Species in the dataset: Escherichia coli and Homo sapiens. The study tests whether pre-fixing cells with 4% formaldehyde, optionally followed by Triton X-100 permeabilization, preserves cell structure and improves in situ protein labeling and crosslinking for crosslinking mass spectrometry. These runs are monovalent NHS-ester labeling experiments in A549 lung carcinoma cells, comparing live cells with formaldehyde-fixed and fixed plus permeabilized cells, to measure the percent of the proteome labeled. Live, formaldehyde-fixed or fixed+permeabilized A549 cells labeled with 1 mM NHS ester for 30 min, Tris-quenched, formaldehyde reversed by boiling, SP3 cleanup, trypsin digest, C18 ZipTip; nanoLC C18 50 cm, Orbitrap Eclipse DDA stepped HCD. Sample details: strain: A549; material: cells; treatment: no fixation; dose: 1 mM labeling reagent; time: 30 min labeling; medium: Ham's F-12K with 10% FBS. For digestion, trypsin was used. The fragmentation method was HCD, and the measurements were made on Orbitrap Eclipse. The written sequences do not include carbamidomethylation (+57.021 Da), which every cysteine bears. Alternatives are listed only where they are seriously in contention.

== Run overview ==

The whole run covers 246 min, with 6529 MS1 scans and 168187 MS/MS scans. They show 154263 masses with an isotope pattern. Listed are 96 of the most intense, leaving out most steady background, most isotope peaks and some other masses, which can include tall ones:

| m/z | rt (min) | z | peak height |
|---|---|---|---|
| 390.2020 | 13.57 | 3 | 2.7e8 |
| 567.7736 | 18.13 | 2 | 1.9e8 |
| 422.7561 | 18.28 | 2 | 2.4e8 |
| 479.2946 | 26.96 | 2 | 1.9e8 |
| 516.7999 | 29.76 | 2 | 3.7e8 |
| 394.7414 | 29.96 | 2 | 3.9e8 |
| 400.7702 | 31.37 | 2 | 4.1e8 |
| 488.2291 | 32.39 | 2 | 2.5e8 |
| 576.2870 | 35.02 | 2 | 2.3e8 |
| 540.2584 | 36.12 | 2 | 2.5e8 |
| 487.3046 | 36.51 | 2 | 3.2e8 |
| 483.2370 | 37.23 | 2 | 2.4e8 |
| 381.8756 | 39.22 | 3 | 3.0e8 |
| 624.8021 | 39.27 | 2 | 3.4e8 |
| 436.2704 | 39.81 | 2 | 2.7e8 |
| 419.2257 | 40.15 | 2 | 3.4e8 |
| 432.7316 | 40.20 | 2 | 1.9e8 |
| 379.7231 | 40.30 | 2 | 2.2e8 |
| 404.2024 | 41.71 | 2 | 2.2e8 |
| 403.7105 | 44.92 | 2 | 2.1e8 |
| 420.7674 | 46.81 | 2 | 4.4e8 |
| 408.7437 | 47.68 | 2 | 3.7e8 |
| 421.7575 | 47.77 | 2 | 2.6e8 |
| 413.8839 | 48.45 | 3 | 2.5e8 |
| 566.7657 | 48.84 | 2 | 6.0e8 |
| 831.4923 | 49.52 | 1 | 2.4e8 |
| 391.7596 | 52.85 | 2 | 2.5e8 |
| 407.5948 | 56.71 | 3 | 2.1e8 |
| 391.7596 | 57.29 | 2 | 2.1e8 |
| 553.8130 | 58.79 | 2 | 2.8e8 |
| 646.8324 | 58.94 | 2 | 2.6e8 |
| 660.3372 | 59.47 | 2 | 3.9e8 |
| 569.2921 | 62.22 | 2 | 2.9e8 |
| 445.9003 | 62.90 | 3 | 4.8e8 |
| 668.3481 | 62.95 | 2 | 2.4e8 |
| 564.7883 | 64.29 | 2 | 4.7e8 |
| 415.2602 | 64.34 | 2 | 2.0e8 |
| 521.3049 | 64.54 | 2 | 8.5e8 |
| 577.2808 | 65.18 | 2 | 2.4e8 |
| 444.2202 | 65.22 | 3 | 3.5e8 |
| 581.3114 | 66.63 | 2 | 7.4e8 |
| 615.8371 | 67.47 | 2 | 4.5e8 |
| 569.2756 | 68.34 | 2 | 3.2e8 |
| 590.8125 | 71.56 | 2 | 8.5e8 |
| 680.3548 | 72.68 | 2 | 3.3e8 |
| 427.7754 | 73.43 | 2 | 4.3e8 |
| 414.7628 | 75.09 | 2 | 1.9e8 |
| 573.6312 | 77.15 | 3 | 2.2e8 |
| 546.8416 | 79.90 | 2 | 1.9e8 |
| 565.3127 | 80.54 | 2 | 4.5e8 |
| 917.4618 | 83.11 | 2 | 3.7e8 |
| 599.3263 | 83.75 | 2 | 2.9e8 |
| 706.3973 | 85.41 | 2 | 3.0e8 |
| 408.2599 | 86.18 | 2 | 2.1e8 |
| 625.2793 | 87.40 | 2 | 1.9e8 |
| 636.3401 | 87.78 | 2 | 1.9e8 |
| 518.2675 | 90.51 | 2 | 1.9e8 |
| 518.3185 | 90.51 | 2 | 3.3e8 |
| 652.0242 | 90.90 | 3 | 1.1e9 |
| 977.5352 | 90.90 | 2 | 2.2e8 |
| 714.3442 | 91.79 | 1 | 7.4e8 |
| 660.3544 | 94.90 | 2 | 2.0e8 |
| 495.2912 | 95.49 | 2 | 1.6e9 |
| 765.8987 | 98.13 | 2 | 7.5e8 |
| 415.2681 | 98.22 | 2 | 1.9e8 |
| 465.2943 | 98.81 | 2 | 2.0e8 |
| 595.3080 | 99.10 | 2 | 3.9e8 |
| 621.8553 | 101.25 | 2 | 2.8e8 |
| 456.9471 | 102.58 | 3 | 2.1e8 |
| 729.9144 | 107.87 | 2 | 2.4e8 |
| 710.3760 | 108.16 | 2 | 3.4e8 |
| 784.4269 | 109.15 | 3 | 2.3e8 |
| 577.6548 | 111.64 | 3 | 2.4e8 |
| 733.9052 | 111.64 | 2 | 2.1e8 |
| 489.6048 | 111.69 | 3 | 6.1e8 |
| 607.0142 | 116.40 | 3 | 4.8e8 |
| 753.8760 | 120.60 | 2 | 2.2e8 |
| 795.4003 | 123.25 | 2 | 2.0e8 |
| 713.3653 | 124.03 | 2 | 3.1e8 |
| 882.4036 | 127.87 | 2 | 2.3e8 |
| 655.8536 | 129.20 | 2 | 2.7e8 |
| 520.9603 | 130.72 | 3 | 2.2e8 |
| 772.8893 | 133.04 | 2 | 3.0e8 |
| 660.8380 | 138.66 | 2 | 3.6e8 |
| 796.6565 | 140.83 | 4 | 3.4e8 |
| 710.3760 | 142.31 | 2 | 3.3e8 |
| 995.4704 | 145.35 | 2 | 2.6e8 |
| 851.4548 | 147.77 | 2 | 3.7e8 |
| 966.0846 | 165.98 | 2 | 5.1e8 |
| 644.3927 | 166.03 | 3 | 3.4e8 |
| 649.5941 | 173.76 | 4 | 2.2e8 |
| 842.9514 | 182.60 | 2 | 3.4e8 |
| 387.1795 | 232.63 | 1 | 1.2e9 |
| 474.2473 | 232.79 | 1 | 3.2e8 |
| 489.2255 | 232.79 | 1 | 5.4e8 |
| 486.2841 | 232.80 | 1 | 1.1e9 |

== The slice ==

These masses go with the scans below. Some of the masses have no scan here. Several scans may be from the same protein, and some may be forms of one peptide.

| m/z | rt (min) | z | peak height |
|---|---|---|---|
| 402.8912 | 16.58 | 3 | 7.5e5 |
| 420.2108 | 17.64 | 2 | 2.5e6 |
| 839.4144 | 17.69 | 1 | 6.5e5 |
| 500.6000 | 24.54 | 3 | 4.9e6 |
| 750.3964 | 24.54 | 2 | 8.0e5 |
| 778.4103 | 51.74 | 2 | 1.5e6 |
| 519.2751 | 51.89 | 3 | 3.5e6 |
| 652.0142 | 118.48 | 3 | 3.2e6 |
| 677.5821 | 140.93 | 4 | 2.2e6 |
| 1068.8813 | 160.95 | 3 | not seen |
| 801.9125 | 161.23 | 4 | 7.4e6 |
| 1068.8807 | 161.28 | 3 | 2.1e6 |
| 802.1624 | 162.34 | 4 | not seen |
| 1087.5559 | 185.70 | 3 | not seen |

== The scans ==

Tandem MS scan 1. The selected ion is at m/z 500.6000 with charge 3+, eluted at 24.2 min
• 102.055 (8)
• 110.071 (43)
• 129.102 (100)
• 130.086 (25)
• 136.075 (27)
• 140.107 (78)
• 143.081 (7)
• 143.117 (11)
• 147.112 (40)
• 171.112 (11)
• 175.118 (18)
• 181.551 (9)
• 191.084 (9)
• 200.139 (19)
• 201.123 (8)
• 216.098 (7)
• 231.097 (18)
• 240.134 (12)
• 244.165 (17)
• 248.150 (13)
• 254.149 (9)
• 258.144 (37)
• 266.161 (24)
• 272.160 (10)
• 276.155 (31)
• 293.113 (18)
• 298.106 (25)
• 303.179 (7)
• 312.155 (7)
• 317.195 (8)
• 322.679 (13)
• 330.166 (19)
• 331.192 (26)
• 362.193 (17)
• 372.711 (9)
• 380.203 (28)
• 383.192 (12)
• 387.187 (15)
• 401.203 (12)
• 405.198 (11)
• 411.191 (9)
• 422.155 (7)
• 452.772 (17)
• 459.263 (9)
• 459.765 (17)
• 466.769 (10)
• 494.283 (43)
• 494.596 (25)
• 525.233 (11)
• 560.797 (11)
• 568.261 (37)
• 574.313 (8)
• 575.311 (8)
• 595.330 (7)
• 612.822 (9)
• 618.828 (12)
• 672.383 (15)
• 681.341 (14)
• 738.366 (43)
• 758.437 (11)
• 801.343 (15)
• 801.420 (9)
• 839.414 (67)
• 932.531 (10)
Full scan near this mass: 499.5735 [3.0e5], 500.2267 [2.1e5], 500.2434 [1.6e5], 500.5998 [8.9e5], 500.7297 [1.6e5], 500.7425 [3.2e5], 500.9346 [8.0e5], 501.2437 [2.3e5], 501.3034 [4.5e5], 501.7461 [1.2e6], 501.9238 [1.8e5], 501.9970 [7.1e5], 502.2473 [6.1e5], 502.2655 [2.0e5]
Peak identities:
147.112  y1
276.155  y2
405.198  y3
568.261  y4
681.341  y5
738.366  y6
839.414  y7
560.797  y9++
266.161  b2
380.203  b3
331.192  b5++
932.531  b8
466.769  b8++
612.822  b10++
129.102  y1-H2O
130.086  y1-NH3
258.144  y2-H2O
387.187  y3-H2O
248.150  b2-H2O
362.193  b3-H2O
322.679  b5-NH3++
372.711  b6-H2O++
494.596  parent-H2O+++
143.117  int(GI-CO)
171.112  int(GI)
254.149  int(TGI-H2O)
272.160  int(TGI)
293.113  int(YE)
422.155  int(YEE)
102.055  Imm-E
110.071  Imm-H
136.075  Imm-Y
Proposed sequence: HKNPK(+56.03)TGIYEEK 90%

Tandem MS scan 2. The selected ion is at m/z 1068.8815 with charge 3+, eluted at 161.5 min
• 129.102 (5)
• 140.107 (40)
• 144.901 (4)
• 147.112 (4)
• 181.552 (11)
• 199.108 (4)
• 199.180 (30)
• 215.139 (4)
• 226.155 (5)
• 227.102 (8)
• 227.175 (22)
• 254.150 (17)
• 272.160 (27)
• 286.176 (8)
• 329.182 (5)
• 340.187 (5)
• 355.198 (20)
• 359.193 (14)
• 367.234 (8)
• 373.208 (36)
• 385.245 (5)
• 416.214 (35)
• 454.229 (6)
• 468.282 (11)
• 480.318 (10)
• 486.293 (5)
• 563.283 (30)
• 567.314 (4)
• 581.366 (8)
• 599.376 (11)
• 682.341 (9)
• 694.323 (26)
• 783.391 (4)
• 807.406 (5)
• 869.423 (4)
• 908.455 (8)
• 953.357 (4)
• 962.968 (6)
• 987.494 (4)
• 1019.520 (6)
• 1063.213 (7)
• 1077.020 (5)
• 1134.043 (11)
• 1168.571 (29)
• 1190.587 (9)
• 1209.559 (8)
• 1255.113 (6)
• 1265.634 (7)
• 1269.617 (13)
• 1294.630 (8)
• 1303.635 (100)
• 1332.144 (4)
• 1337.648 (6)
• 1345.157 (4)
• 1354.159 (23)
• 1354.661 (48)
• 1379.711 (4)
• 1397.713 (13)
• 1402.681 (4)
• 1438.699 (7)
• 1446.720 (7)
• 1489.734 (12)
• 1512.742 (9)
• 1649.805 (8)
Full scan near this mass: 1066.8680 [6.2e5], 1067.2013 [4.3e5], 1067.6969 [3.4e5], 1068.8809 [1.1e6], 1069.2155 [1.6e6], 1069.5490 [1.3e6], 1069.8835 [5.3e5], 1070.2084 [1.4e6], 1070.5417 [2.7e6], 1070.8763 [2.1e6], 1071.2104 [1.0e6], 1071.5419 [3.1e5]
Peak identities:
147.112  y1
359.193  y3
416.214  y4
563.283  y5
694.323  y6
807.406  y7
908.455  y8
1168.571  y10
1269.617  y11
1397.713  y12
1512.742  y13
1649.805  y14
962.968  y16++
1077.020  y18++
1134.043  y19++
1190.587  y20++
1255.113  y21++
1303.635  y22++
1354.159  y23++
1489.734  y25++
227.175  b2
599.376  b5
129.102  y1-H2O
1379.711  y12-H2O
1294.630  y22-H2O++
1345.157  y23-H2O++
480.318  b4-H2O
581.366  b5-H2O
199.180  a2
1063.213  parent-NH3+++
199.108  int(TP)
215.139  int(TI)
227.102  int(PE)
254.150  int(SK(+56.03)-H2O)
272.160  int(SK(+56.03))
286.176  int(K(+56.03)T)
340.187  int(PEL)
355.198  int(SK(+56.03)T-H2O)
367.234  int(LSK(+56.03)-H2O)
373.208  int(SK(+56.03)T)
385.245  int(LSK(+56.03))
454.229  int(PELN)
486.293  int(LSK(+56.03)T)
567.314  int(PELNL)
682.341  int(PELNLD)
1354.661  y23++ 13C
Proposed sequence: LLSK(+56.03)TPELNLDQFHDKTPYTIMFGPDK 90%

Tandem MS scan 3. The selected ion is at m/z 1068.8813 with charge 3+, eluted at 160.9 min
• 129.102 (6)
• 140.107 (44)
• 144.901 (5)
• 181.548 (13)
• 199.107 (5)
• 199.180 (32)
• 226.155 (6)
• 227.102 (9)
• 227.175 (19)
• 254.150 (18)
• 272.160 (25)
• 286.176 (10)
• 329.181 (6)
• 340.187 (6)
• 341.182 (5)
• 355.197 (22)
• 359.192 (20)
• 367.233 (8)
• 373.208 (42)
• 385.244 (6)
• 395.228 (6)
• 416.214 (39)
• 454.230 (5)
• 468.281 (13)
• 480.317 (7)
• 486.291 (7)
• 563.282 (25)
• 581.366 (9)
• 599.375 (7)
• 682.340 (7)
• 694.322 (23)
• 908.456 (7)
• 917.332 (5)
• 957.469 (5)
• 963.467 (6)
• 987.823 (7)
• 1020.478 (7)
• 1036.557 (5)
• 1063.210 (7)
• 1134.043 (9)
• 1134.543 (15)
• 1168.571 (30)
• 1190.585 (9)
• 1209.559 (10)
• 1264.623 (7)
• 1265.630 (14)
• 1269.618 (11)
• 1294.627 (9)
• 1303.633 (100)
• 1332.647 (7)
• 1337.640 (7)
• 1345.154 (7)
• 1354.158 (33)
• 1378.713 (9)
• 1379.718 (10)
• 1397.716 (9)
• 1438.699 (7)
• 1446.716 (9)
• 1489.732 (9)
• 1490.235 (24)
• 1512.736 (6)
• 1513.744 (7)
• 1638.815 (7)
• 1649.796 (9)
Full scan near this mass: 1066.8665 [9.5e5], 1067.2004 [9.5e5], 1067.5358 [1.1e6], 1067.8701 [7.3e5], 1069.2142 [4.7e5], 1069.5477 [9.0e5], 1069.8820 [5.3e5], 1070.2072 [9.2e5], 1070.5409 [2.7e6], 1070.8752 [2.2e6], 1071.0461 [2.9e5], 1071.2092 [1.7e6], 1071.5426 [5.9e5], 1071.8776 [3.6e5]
The same precursor as scan 2. Shared peaks include scan 2's y12, y13, y14, y19++, y20++, y22++, y23++ and y25++.
Peak identities:
359.192  y3
416.214  y4
563.282  y5
694.322  y6
908.456  y8
1168.571  y10
1269.618  y11
1397.716  y12
1512.736  y13
1649.796  y14
1020.478  y17++
1134.043  y19++
1190.585  y20++
1303.633  y22++
1354.158  y23++
1489.732  y25++
227.175  b2
599.375  b5
129.102  y1-H2O
341.182  y3-H2O
1294.627  y22-H2O++
1345.154  y23-H2O++
480.317  b4-H2O
581.366  b5-H2O
199.180  a2
1063.210  parent-NH3+++
199.107  int(TP)
227.102  int(PE)
254.150  int(SK(+56.03)-H2O)
272.160  int(SK(+56.03))
286.176  int(K(+56.03)T)
340.187  int(PEL)
355.197  int(SK(+56.03)T-H2O)
367.233  int(LSK(+56.03)-H2O)
373.208  int(SK(+56.03)T)
385.244  int(LSK(+56.03))
454.230  int(PELN)
486.291  int(LSK(+56.03)T)
682.340  int(PELNLD)
1134.543  y19++ 13C
1490.235  y25++ 13C
1513.744  y13 13C
Proposed sequence: LLSK(+56.03)TPELNLDQFHDKTPYTIMFGPDK 90%

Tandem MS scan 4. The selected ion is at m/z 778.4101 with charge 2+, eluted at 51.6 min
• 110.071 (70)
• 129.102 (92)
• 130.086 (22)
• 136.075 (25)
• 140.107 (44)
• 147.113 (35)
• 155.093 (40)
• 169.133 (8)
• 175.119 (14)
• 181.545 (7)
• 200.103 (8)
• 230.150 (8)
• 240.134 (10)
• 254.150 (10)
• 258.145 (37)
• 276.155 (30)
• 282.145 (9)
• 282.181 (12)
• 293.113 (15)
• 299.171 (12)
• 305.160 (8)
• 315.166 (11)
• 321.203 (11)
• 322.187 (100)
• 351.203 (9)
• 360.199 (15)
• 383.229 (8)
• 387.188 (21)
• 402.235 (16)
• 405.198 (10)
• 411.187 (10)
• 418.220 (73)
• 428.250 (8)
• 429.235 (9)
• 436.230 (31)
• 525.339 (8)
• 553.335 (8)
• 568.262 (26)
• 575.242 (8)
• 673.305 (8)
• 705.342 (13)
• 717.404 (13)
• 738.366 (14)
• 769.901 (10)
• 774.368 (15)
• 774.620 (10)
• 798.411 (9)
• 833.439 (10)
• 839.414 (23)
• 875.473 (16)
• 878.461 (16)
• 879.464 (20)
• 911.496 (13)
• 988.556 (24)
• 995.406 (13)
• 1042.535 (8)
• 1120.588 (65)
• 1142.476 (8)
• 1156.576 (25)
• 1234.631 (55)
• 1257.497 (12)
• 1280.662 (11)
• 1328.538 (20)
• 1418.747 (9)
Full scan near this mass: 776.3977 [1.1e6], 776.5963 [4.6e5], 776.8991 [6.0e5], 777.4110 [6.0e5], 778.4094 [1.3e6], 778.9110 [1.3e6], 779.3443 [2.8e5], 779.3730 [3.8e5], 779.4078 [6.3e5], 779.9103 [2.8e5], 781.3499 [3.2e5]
Relative to scan 1, the neutral mass is about 56.03 Da heavier. Recurring here: that scan's y1, y2, y3, y4, y6 and y7. Moved by the same mass: scan 1's b2 to 322.187, b3 to 436.230, b8 to 988.556.
Peak identities:
147.113  y1
276.155  y2
405.198  y3
568.262  y4
738.366  y6
839.414  y7
1120.588  y9
1234.631  y10
1418.747  y11
322.187  b2
436.230  b3
717.404  b5
875.473  b7
988.556  b8
1280.662  b10
129.102  y1-H2O
130.086  y1-NH3
258.145  y2-H2O
387.188  y3-H2O
305.160  b2-NH3
418.220  b3-H2O
429.235  b7-H2O++
769.901  parent-NH3++
282.181  int(PK(+56.03))
293.113  int(YE)
299.171  int(K(+56.03)N)
383.229  int(PK(+56.03)T)
553.335  int(PK(+56.03)TGI)
110.071  Imm-H
136.075  Imm-Y
Proposed sequence: HK(+56.03)NPK(+56.03)TGIYEEK 90%

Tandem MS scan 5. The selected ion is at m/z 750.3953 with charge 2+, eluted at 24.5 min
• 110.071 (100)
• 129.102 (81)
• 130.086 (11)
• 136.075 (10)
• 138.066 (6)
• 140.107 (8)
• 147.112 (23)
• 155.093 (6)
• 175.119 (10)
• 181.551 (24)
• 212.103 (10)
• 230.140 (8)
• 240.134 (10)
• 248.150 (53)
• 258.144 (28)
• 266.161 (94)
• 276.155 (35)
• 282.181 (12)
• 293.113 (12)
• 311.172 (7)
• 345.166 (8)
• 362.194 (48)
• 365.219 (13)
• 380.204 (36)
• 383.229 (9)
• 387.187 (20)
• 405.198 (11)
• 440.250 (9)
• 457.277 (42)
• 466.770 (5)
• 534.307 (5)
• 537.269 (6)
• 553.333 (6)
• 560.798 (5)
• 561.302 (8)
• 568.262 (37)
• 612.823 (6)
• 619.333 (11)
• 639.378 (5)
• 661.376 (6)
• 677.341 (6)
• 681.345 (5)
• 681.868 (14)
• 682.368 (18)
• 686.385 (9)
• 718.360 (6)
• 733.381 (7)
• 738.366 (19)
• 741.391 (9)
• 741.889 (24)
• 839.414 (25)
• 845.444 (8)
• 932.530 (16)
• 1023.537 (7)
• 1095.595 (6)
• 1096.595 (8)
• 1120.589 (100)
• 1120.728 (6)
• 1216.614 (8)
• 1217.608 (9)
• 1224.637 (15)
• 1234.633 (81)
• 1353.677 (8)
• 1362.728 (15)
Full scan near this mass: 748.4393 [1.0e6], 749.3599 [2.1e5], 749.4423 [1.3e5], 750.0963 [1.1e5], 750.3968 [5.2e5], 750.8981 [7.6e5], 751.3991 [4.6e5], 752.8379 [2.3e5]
Same neutral mass as scan 1, in a different charge state and at about the same time. Shared peaks include that scan's y1, y2, y3, y4, y5, y6, y7 and y9++.
Peak identities:
147.112  y1
276.155  y2
405.198  y3
568.262  y4
681.345  y5
738.366  y6
839.414  y7
1023.537  y8
1120.589  y9
560.798  y9++
1234.633  y10
1362.728  y11
681.868  y11++
266.161  b2
380.204  b3
661.376  b5
932.530  b8
466.770  b8++
1095.595  b9
1224.637  b10
612.823  b10++
1353.677  b11
677.341  b11++
129.102  y1-H2O
130.086  y1-NH3
258.144  y2-H2O
387.187  y3-H2O
1216.614  y10-H2O
1217.608  y10-NH3
248.150  b2-H2O
362.194  b3-H2O
741.391  parent-H2O++
741.889  parent-NH3++
212.103  int(NP)
282.181  int(PK(+56.03))
293.113  int(YE)
365.219  int(PK(+56.03)T-H2O)
383.229  int(PK(+56.03)T)
440.250  int(PK(+56.03)TG)
553.333  int(PK(+56.03)TGI)
110.071  Imm-H
136.075  Imm-Y
682.368  y11++ 13C
1096.595  b9 13C
Proposed sequence: HKNPK(+56.03)TGIYEEK 90%

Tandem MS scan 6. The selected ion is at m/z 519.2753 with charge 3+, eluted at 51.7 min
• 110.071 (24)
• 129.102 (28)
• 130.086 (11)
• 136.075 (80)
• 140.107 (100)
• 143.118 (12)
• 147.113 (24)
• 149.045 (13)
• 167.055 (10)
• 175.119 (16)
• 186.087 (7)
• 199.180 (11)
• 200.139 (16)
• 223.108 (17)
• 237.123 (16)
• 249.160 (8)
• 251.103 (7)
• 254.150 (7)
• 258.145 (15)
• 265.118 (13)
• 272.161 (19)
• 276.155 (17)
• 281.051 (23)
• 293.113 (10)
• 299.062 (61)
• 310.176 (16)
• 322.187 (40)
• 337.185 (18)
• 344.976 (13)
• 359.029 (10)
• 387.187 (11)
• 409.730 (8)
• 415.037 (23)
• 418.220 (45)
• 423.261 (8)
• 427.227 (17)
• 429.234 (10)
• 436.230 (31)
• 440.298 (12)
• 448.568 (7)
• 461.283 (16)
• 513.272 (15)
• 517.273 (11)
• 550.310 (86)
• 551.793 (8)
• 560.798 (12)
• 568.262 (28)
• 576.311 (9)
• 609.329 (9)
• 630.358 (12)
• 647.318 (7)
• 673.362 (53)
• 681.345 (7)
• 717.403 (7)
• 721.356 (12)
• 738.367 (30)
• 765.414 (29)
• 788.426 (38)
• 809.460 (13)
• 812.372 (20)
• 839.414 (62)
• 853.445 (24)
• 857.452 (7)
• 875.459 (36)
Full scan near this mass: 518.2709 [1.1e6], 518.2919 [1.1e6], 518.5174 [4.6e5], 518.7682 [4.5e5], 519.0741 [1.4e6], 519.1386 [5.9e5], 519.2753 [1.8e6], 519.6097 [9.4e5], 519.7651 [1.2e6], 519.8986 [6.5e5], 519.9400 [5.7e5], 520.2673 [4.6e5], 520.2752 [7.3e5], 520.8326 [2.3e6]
The same neutral mass as scan 4, in a different charge state and at about the same time. The peaks in common include scan 4's b2, b3, b5, y1, y2, y4, y6 and y7.
Peak identities:
147.113  y1
276.155  y2
568.262  y4
681.345  y5
738.367  y6
839.414  y7
560.798  y9++
322.187  b2
436.230  b3
717.403  b5
409.730  b6++
576.311  b9++
129.102  y1-H2O
130.086  y1-NH3
258.145  y2-H2O
387.187  y3-H2O
551.793  y9-H2O++
418.220  b3-H2O
429.234  b7-H2O++
513.272  parent-H2O+++
254.150  int(TGI-H2O)
272.161  int(TGI)
110.071  Imm-H
136.075  Imm-Y
Proposed sequence: HK(+56.03)NPK(+56.03)TGIYEEK 90%

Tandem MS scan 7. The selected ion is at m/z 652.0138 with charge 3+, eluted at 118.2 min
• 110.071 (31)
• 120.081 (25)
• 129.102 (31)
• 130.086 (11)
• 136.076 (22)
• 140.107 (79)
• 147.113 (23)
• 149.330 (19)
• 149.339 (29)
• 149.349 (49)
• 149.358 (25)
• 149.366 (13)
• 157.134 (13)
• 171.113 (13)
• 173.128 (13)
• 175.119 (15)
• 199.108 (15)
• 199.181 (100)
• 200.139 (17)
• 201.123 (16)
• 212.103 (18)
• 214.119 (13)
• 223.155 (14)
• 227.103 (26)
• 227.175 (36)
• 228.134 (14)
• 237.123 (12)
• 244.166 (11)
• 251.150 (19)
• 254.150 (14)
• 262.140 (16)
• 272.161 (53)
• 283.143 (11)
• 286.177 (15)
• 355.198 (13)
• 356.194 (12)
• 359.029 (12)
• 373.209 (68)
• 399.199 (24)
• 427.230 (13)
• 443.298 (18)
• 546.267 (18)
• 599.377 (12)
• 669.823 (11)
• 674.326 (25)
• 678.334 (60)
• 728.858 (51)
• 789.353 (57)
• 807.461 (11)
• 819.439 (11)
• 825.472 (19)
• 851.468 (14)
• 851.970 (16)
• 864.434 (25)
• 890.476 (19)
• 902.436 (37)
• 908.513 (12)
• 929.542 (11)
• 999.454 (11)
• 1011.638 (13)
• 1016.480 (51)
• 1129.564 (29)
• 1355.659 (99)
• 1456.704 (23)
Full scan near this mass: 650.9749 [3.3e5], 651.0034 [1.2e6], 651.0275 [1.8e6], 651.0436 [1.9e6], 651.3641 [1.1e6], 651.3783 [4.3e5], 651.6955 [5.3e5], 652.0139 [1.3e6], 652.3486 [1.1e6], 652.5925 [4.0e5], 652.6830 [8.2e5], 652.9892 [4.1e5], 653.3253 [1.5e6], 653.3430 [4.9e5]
Relative to scan 3, the neutral mass is about 1250.60 Da lighter. The peaks in common include that scan's b2 and b5. Shifted by that mass, divided by the ion's charge: that scan's y12 to 147.113 (y1 here), y13 to 262.140 (y2 here), y14 to 399.199 (y3 here), y22++ to 678.334 (y11++ here), y23++ to 728.858 (y12++ here).
Peak identities:
147.113  y1
262.140  y2
399.199  y3
546.267  y4
674.326  y5
789.353  y6
902.436  y7
1016.480  y8
1129.564  y9
1355.659  y11
678.334  y11++
1456.704  y12
728.858  y12++
864.434  y14++
227.175  b2
599.377  b5
825.472  b7
129.102  y1-H2O
130.086  y1-NH3
999.454  y8-NH3
669.823  y11-NH3++
807.461  b7-H2O
199.181  a2
171.113  int(TP-CO)
173.128  int(LS-CO)
199.108  int(TP)
200.139  int(LN-CO)
201.123  int(LS)
227.103  int(PE)
228.134  int(LN)
244.166  int(SK(+56.03)-CO)
254.150  int(SK(+56.03)-H2O)
272.161  int(SK(+56.03))
286.177  int(K(+56.03)T)
355.198  int(SK(+56.03)T-H2O)
373.209  int(SK(+56.03)T)
110.071  Imm-H
120.081  Imm-F
Proposed sequence: LLSK(+56.03)TPELNLDQFHDK 85%

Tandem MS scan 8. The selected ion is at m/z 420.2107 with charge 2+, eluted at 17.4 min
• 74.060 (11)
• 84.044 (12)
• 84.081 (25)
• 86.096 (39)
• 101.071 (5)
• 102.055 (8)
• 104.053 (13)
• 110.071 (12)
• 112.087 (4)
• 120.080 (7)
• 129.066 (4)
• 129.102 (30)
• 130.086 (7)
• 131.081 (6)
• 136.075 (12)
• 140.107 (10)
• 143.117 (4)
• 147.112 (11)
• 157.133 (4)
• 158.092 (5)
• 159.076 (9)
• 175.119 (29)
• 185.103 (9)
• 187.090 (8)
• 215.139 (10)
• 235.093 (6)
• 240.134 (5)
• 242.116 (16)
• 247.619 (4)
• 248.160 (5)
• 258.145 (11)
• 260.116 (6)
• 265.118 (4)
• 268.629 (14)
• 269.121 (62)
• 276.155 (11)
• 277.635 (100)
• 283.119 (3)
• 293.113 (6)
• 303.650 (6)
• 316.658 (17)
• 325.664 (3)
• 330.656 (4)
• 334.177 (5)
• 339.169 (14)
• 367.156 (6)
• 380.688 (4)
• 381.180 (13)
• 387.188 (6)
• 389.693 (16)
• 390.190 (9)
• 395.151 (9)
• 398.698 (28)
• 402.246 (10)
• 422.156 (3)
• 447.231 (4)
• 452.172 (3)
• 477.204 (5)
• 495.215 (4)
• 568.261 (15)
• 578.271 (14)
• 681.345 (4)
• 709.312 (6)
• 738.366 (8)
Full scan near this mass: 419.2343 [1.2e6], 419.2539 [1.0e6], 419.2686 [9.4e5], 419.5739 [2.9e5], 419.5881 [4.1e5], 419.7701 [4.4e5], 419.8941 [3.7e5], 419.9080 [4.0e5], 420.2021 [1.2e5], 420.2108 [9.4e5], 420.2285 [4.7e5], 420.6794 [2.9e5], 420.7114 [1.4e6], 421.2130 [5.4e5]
Compared with scan 5, this peptide measures about 660.37 Da lighter. The peaks in common include scan 5's y1, y2, y4, y5 and y6.
Peak identities:
147.112  y1
276.155  y2
568.261  y4
681.345  y5
738.366  y6
159.076  b2
129.102  y1-H2O
130.086  y1-NH3
258.145  y2-H2O
387.188  y3-H2O
74.060  a1
131.081  a2
84.044  Imm-E-H2O
84.081  Imm-K-NH3
86.096  Imm-L/I
102.055  Imm-E
136.075  Imm-Y
Proposed sequence: TGIYEEK 99%

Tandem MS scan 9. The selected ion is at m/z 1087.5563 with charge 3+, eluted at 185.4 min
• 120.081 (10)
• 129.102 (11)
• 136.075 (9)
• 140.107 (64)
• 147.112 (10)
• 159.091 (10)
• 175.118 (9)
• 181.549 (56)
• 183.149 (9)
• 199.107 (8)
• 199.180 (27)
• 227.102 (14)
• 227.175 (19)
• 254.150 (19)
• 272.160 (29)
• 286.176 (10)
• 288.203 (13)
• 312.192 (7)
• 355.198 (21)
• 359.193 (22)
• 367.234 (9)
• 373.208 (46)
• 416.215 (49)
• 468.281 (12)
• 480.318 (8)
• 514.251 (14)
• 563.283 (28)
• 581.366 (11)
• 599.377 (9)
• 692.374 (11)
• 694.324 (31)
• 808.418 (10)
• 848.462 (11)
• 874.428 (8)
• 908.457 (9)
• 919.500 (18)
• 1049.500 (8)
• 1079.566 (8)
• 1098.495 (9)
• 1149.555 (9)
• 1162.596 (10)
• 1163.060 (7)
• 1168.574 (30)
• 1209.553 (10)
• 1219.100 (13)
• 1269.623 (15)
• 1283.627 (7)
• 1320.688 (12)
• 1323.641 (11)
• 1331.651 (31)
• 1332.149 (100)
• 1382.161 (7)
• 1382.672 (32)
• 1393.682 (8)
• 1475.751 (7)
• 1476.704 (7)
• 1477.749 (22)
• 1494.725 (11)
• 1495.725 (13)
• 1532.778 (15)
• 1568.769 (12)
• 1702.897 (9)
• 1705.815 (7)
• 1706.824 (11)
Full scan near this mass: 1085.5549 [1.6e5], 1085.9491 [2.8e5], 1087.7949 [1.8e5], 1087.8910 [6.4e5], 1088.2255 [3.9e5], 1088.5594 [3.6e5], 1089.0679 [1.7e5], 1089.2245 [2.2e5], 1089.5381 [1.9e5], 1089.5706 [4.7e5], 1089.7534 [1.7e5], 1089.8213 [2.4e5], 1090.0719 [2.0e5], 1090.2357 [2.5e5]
Compared with scan 2, this peptide measures about 56.02 Da heavier. The peaks in common include scan 2's y1, y3, y4, y5, y6, y8, y10 and y11. Moved by the same mass, divided by the ion's charge: that scan's y13 to 1568.769, y14 to 1705.815, y22++ to 1331.651, y23++ to 1382.161.
Peak identities:
147.112  y1
359.193  y3
416.215  y4
563.283  y5
694.324  y6
908.457  y8
1168.574  y10
1269.623  y11
1568.769  y13
1705.815  y14
1331.651  y22++
1382.161  y23++
227.175  b2
599.377  b5
129.102  y1-H2O
480.318  b4-H2O
581.366  b5-H2O
199.180  a2
355.198  int(SK(+56.03)T-H2O)
373.208  int(SK(+56.03)T)
120.081  Imm-F
136.075  Imm-Y
1706.824  y14 13C
Proposed sequence: LLSK(+56.03)TPELNLDQFHDK(+56.03)TPYTIMFGPDK 90%

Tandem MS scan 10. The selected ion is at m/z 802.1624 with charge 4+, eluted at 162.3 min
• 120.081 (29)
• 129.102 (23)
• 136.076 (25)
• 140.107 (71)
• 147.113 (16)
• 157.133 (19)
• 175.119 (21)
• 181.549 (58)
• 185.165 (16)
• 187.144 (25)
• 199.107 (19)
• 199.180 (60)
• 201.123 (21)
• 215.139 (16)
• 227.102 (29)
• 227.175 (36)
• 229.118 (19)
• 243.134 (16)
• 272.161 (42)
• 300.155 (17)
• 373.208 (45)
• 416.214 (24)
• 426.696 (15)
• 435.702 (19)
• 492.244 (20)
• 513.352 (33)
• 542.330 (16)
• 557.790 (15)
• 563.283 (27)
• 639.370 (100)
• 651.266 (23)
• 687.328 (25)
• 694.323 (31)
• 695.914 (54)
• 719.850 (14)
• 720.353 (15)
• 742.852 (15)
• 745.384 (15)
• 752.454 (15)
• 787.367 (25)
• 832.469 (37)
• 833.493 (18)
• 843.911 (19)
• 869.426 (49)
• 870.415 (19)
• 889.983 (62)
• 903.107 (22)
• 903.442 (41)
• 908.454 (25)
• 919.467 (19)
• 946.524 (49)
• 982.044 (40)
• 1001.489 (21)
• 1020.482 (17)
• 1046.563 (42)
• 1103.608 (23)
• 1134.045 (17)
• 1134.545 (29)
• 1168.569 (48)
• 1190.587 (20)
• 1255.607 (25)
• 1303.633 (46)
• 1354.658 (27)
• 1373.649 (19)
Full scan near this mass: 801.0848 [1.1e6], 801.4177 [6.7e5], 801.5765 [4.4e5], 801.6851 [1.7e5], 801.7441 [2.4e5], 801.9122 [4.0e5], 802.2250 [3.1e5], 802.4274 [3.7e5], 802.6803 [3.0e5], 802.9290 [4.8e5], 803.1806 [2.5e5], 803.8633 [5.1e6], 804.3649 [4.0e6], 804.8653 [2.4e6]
Peak identities:
147.113  y1
416.214  y4
563.283  y5
694.323  y6
908.454  y8
1168.569  y10
1020.482  y17++
1134.045  y19++
1190.587  y20++
1303.633  y22++
869.426  y22+++
903.107  y23+++
227.175  b2
129.102  y1-H2O
199.180  a2
373.208  int(SK(+56.03)T)
120.081  Imm-F
136.076  Imm-Y
903.442  y23+++ 13C
1134.545  y19++ 13C
Proposed sequence: LLSK(+56.03)TPELNLDQFHDKTPYTIMFGPDK isolated at M+1 40%

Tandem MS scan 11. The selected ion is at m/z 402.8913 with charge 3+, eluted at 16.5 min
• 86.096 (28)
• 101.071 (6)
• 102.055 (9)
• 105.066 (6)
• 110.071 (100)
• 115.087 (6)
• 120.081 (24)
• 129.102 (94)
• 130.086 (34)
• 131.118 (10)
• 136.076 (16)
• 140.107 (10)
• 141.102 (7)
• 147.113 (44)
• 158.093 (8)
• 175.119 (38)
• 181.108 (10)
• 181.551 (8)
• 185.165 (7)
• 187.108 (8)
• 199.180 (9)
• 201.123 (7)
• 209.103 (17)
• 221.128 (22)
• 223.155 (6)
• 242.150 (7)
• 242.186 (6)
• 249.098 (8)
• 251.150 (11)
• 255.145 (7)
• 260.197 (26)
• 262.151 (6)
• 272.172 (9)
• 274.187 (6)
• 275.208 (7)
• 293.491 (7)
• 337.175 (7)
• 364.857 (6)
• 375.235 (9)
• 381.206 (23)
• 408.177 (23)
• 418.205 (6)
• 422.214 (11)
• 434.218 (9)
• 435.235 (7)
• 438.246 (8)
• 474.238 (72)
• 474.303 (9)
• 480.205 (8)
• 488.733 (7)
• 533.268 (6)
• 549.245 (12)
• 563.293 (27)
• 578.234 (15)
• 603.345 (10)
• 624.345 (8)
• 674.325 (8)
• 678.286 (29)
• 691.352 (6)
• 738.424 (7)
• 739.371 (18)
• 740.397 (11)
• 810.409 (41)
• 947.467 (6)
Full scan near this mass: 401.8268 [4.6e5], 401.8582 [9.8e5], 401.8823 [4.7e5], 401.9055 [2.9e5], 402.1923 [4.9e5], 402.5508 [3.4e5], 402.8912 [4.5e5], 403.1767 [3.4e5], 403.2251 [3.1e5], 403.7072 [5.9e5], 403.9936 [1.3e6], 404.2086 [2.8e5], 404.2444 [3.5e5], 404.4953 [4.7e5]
Peak identities:
147.113  y1
260.197  y2
209.103  b2
381.206  b6++
947.467  b8
474.238  b8++
129.102  y1-H2O
130.086  y1-NH3
242.186  y2-H2O
181.108  a2
86.096  Imm-L/I
110.071  Imm-H
Proposed sequence: HAK(+56.03)RPDADLK 35%

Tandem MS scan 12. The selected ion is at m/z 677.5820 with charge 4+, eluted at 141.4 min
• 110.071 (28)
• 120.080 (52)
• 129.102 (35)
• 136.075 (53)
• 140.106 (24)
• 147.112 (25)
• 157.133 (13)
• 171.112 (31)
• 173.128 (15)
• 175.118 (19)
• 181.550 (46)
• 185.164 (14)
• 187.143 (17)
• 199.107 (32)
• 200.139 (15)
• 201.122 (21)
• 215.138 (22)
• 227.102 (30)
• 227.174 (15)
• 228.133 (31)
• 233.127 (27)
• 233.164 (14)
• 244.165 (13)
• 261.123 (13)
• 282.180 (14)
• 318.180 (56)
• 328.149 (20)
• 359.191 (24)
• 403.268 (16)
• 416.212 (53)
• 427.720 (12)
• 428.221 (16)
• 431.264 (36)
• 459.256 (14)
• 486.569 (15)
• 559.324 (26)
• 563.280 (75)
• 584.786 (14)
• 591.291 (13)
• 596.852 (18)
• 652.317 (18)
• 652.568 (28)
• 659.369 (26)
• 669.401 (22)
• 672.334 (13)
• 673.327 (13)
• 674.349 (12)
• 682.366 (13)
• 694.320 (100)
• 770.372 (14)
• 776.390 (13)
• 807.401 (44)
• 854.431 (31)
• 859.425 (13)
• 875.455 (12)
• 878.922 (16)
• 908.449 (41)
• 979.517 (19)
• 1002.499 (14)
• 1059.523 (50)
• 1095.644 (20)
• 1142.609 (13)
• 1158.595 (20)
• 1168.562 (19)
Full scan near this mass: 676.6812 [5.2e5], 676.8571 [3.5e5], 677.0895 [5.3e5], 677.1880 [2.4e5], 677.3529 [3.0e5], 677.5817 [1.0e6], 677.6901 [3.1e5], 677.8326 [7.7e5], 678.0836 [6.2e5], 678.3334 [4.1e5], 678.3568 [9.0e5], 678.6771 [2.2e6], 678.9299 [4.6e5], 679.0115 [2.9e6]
Compared with scan 3, the neutral mass is about 497.32 Da lighter. The peaks in common include that scan's y3, y4, y5, y6, y8 and y10.
Peak identities:
147.112  y1
359.191  y3
416.212  y4
563.280  y5
694.320  y6
807.401  y7
908.449  y8
1168.562  y10
584.786  y10++
652.317  y22++++
199.107  b2
328.149  b3
770.372  b13++
129.102  y1-H2O
171.112  a2
673.327  parent-NH3++++
110.071  Imm-H
120.080  Imm-F
136.075  Imm-Y
652.568  y22++++ 13C
Proposed sequence: TPELNLDQFHDKTPYTIMFGPDK 90%

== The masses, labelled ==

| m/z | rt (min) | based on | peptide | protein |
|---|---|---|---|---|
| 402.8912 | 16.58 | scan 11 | HAK(+56.03)RPDADLK (only a guess) | CANX, if the peptide is right |
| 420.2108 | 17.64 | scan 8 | TGIYEEK | CANX |
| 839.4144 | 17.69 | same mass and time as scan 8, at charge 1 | TGIYEEK | CANX |
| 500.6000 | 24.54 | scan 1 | HKNPK(+56.03)TGIYEEK | CANX |
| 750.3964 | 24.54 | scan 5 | HKNPK(+56.03)TGIYEEK | CANX |
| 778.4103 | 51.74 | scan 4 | HK(+56.03)NPK(+56.03)TGIYEEK | CANX |
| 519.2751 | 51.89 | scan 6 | HK(+56.03)NPK(+56.03)TGIYEEK | CANX |
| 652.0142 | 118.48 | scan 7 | LLSK(+56.03)TPELNLDQFHDK | CANX |
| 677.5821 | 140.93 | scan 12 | TPELNLDQFHDKTPYTIMFGPDK | CANX |
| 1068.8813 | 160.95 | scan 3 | LLSK(+56.03)TPELNLDQFHDKTPYTIMFGPDK | CANX |
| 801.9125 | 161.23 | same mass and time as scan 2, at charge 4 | LLSK(+56.03)TPELNLDQFHDKTPYTIMFGPDK | CANX |
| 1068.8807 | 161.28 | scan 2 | LLSK(+56.03)TPELNLDQFHDKTPYTIMFGPDK | CANX |
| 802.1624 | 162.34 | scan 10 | LLSK(+56.03)TPELNLDQFHDKTPYTIMFGPDK isolated at M+1 (only a guess) | CANX, if the peptide is right |
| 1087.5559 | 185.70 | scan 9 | LLSK(+56.03)TPELNLDQFHDK(+56.03)TPYTIMFGPDK | CANX |

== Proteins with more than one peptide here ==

- Scans 1, 2, 3, 4, 5, 6, 7, 8, 9 and 12: 5 peptides of Calnexin (CANX, P27824). These scans cover residues 167-193 and 206-217 of its 592 residues. Scans 10 and 11 may belong here too.